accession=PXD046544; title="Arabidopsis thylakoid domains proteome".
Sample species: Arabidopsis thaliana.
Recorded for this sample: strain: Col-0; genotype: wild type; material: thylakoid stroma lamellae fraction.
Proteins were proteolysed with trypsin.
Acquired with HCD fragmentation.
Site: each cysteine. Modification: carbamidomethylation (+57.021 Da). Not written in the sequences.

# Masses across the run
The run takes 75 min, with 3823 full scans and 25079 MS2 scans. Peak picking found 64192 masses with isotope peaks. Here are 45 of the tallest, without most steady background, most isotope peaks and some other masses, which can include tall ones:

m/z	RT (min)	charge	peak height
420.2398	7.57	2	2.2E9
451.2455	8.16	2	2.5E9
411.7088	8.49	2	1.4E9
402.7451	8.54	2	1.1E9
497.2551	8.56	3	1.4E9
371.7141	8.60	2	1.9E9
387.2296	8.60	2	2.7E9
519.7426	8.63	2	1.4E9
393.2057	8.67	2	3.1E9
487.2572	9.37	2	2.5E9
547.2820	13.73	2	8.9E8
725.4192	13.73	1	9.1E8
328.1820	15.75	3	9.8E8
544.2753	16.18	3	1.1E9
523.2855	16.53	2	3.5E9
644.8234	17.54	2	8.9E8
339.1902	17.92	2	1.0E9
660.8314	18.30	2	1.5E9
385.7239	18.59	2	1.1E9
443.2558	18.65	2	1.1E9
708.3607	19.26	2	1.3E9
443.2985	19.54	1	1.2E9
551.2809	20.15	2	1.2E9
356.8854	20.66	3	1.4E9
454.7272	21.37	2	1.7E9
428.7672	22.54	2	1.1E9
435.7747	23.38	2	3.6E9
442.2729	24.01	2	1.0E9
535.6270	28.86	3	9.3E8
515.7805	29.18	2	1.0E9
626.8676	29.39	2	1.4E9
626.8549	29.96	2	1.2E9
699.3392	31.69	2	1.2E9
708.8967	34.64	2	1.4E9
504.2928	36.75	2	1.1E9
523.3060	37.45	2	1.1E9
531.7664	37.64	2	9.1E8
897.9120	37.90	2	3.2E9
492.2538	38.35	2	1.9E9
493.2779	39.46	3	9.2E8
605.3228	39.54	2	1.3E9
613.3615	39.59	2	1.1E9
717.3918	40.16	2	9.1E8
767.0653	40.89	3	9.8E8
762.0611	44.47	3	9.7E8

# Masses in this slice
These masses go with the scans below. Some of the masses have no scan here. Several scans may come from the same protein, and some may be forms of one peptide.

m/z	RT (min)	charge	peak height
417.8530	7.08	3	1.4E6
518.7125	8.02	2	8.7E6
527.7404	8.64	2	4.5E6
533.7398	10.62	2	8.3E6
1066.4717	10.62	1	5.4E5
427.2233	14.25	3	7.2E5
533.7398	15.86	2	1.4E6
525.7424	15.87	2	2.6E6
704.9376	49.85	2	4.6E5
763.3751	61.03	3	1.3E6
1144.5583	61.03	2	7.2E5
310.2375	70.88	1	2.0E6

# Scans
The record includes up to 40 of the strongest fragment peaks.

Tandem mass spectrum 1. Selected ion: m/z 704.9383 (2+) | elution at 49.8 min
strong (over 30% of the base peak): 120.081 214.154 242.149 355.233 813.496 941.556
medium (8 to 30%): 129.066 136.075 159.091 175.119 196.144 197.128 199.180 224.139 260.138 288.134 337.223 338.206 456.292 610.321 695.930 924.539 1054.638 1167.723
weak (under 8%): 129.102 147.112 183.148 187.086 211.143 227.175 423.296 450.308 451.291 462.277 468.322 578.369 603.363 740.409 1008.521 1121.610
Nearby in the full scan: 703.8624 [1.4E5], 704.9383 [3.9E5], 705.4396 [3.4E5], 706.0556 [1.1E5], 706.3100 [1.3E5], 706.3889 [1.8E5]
ID: QILIQPLFPAIR, 0.99
Fragment annotation: imm(F) at 120.081, y1 at 175.119, internal PL-CO at 183.148, internal IL-CO at 199.180, internal PL at 211.143, a2 at 214.154, b2-H2O at 224.139, internal IL at 227.175, b2 at 242.149, b3-H2O at 337.223, b3-NH3 at 338.206, b3 at 355.233, b4-H2O at 450.308, b4-NH3 at 451.291, y4 at 456.292, b4 at 468.322, b5-H2O at 578.369, y5 at 603.363, prec-H2O^2+ at 695.930, y7 at 813.496, y8 at 941.556, y9 at 1054.638, y10 at 1167.723

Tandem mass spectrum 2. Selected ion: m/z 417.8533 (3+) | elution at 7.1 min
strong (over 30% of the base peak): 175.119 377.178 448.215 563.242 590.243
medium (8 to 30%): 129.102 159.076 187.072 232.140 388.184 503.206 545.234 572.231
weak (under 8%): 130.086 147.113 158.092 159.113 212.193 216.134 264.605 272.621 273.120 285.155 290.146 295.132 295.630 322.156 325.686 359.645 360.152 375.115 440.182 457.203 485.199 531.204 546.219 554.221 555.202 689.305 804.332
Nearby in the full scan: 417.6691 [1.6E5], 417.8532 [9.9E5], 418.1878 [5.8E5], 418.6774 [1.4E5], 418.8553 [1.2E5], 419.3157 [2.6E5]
ID: SKGDDSVDASDR, 0.99
Fragment annotation: y1-NH3 at 158.092, internal AS at 159.076, y1 at 175.119, internal DA at 187.072, b2 at 216.134, y2-NH3 at 273.120, y2 at 290.146, y3-NH3 at 360.152, internal GDDS at 375.115, y3 at 377.178, b4 at 388.184, y4 at 448.215, b5-H2O at 485.199, b5 at 503.206, y5-H2O at 545.234, y5-NH3 at 546.219, y5 at 563.242, b6-H2O at 572.231, b6 at 590.243, b7 at 689.305, b8 at 804.332

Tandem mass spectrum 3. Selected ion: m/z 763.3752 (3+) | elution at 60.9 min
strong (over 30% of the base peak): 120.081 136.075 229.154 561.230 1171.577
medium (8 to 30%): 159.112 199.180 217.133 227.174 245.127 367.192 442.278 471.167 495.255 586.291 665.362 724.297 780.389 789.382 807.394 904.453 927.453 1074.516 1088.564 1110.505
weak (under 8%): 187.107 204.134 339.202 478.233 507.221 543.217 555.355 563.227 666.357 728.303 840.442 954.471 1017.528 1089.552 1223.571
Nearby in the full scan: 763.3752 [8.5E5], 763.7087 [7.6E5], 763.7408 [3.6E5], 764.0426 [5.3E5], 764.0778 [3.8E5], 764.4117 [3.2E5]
ID: IISAVCYFYPFFDGIQYGK, 0.99
Fragment annotation: imm(F) at 120.081, imm(Y) at 136.075, y2-NH3 at 187.107, a2 at 199.180, y2 at 204.134, internal PF-CO at 217.133, b2 at 227.174, internal PF at 245.127, y3 at 367.192, internal CYF at 471.167, y4-NH3 at 478.233, y4 at 495.255, internal PFFD at 507.221, y10^2+ at 586.291, y6 at 665.362, y7 at 780.389, b7-H2O at 789.382, b7 at 807.394, y8 at 927.453, b8 at 954.471, y9 at 1074.516, y10 at 1171.577

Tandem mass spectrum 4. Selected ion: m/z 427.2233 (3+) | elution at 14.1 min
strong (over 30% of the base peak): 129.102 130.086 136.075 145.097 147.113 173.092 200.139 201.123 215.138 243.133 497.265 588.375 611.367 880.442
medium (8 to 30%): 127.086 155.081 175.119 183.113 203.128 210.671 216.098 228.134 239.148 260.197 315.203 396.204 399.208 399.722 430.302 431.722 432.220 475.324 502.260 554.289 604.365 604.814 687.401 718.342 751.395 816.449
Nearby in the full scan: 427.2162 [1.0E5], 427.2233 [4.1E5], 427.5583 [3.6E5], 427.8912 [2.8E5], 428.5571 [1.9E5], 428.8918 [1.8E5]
ID: ATNLEM[+15.9949]ESKLK, 0.99
Fragment annotation: y1-H2O at 129.102, y1-NH3 at 130.086, a2 at 145.097, y1 at 147.113, b2-H2O at 155.081, b2 at 173.092, internal NL-CO at 200.139, internal LE-CO at 215.138, internal TN at 216.098, internal NL at 228.134, internal LE at 243.133, y2 at 260.197, y7-H2O^2+ at 431.722, y4 at 475.324, y8^2+ at 497.265, y9^2+ at 554.289, y5 at 604.365, y10^2+ at 604.814, y6-CH4SO at 687.401, y6 at 751.395, y7-CH4SO at 816.449, y7 at 880.442

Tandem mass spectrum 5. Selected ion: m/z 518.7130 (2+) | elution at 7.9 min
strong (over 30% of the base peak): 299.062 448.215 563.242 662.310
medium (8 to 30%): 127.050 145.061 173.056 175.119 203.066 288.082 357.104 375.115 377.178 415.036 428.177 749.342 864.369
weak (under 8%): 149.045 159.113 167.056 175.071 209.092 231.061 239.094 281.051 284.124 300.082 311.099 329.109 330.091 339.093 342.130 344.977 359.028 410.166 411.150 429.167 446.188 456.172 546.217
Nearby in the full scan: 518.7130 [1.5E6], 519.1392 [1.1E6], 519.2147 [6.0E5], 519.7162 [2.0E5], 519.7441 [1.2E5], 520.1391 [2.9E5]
Compared with scan 2, this peptide measures about 215.13 Da lighter. The peaks in common include that scan's y1, y3, y4 and y5. Moved by the same mass: scan 2's b4 to 173.056 (b2 here), b5 to 288.082 (b3 here), b6 to 375.115 (b4 here).
ID: GDDSVDASDR, 0.99
Fragment annotation: a2 at 145.061, b2 at 173.056, internal DS-CO at 175.071, y1 at 175.119, internal DS at 203.066, internal DD at 231.061, b3 at 288.082, b4-H2O at 357.104, b4 at 375.115, y3 at 377.178, y4 at 448.215, b5-H2O at 456.172, y5-NH3 at 546.217, y5 at 563.242, y6 at 662.310, y7 at 749.342, y8 at 864.369

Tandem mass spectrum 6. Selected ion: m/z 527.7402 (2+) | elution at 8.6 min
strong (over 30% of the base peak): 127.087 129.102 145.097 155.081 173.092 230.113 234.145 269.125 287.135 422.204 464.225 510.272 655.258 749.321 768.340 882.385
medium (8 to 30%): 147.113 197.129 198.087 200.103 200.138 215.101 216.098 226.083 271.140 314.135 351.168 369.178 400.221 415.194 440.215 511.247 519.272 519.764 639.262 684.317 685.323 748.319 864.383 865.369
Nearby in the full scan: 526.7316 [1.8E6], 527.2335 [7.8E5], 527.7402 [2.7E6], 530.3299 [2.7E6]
Against scan 4, this peptide measures about 225.18 Da lighter. Recurring here: that scan's b2 and y1. Shifted by that mass: that scan's y7 to 655.258 (y5 here).
ID: ATNLEM[+31.9898]ESK, 0.90
Fragment annotation: y1-H2O at 129.102, a2 at 145.097, y1 at 147.113, b2-H2O at 155.081, b2 at 173.092, internal TN-H2O at 198.087, internal TN at 216.098, y2 at 234.145, b3-H2O at 269.125, b3 at 287.135, b4 at 400.221, b5-H2O at 511.247, y5 at 655.258, y6 at 768.340, y7-H2O at 864.383, y7-NH3 at 865.369, y7 at 882.385

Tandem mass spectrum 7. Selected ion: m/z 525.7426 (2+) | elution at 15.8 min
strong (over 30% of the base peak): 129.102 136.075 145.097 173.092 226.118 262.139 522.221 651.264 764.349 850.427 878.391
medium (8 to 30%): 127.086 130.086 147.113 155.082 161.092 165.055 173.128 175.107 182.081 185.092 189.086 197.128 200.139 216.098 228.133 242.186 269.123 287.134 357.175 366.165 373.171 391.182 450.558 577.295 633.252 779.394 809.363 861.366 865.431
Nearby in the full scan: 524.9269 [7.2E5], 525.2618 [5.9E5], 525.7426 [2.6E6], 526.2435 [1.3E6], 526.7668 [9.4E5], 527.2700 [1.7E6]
Compared with scan 6, the neutral mass is about 4.00 Da lighter. The peaks in common include scan 6's b2, b3 and y1. Shifted by that mass: that scan's y5 to 651.264, y6 to 764.349, y7 to 878.391.
ID: ATNLEMES[+27.9949]K, 0.90
Fragment annotation: y1-H2O at 129.102, y1-NH3 at 130.086, a2 at 145.097, y1 at 147.113, b2-H2O at 155.082, b2 at 173.092, internal NL-CO at 200.139, internal TN at 216.098, internal NL at 228.133, y2 at 262.139, b3-H2O at 269.123, b3 at 287.134, internal NLE at 357.175, y3-H2O at 373.171, y3 at 391.182, y4 at 522.221, y5-H2O at 633.252, y5 at 651.264, y6 at 764.349, y7-NH3 at 861.366, y7 at 878.391

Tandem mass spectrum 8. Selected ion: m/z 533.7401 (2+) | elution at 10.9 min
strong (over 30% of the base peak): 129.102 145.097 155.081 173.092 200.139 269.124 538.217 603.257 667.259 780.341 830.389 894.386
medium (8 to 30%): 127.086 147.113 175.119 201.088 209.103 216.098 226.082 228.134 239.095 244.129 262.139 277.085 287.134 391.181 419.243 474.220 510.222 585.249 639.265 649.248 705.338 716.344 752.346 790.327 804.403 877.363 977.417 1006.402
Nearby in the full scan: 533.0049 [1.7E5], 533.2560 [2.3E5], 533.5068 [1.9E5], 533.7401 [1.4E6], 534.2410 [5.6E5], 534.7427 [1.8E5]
Relative to scan 7, this peptide measures about 15.99 Da heavier. The peaks in common include scan 7's b2, b3, y1, y2 and y3. Moved by the same mass: scan 7's y4 to 538.217, y5 to 667.259, y6 to 780.341, y7 to 894.386.
ID: ATNLEM[+15.9949]ES[+27.9949]K, 0.90
Fragment annotation: y1-H2O at 129.102, a2 at 145.097, y1 at 147.113, b2-H2O at 155.081, b2 at 173.092, internal NL-CO at 200.139, internal TN at 216.098, internal NL at 228.134, y2-H2O at 244.129, y2 at 262.139, b3-H2O at 269.124, internal EM[+15.9949] at 277.085, b3 at 287.134, y3 at 391.181, y4-CH4SO at 474.220, y4 at 538.217, y5-CH4SO at 603.257, y5-H2O at 649.248, y5 at 667.259, y6-CH4SO at 716.344, y6 at 780.341, y7-CH4SO at 830.389, y7-NH3 at 877.363, y7 at 894.386, y8-H2O at 977.417

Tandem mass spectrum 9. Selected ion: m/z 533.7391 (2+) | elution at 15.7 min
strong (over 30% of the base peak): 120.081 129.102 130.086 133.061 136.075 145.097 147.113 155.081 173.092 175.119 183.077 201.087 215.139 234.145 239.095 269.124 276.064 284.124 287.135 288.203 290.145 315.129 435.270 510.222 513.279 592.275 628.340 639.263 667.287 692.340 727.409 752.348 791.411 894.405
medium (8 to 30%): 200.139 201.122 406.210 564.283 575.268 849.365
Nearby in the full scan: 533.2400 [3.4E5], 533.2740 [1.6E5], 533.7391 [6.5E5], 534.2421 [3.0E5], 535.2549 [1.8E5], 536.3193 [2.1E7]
ID: [+27.9949]-ATNLEM[+15.9949]ESK, 0.85; AT[+27.9949]NLEM[+15.9949]ESK, 0.05
These differ only in where the modification sits.
Fragment annotation, assuming the first: y1-H2O at 129.102, y1-NH3 at 130.086, y1 at 147.113, a2 at 173.092, b2-H2O at 183.077, b2 at 201.087, y2 at 234.145, a3 at 287.135, b3 at 315.129, y4 at 510.222, y5-CH4SO at 575.268, y5 at 639.263, y6 at 752.348, y7-NH3 at 849.365

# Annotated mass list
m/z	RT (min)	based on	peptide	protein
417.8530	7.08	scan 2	SKGDDSVDASDR	TIC20-V
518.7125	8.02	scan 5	GDDSVDASDR	TIC20-V
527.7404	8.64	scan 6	ATNLEM[+31.9898]ESK	atpB
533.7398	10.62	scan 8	ATNLEM[+15.9949]ES[+27.9949]K	atpB
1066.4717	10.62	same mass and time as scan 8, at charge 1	ATNLEM[+15.9949]ES[+27.9949]K	atpB
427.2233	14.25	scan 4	ATNLEM[+15.9949]ESKLK	atpB
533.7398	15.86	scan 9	[+27.9949]-ATNLEM[+15.9949]ESK (site uncertain)	atpB
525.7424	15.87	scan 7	ATNLEMES[+27.9949]K	atpB
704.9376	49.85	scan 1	QILIQPLFPAIR	TIC20-V
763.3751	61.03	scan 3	IISAVCYFYPFFDGIQYGK	TIC20-V
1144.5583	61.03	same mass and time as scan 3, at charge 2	IISAVCYFYPFFDGIQYGK	TIC20-V
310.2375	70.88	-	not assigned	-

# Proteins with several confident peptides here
- Scans 1, 2, 3 and 5: 4 peptides of Protein TIC 20-v, chloroplastic (TIC20-V, Q9FM67). These scans cover residues 51-81 and 91-102 of its 209 residues.
- Scans 4, 6, 7, 8 and 9: 2 peptides of ATP synthase subunit beta, chloroplastic (atpB, P19366). These scans cover residues 487-497 of its 498 residues.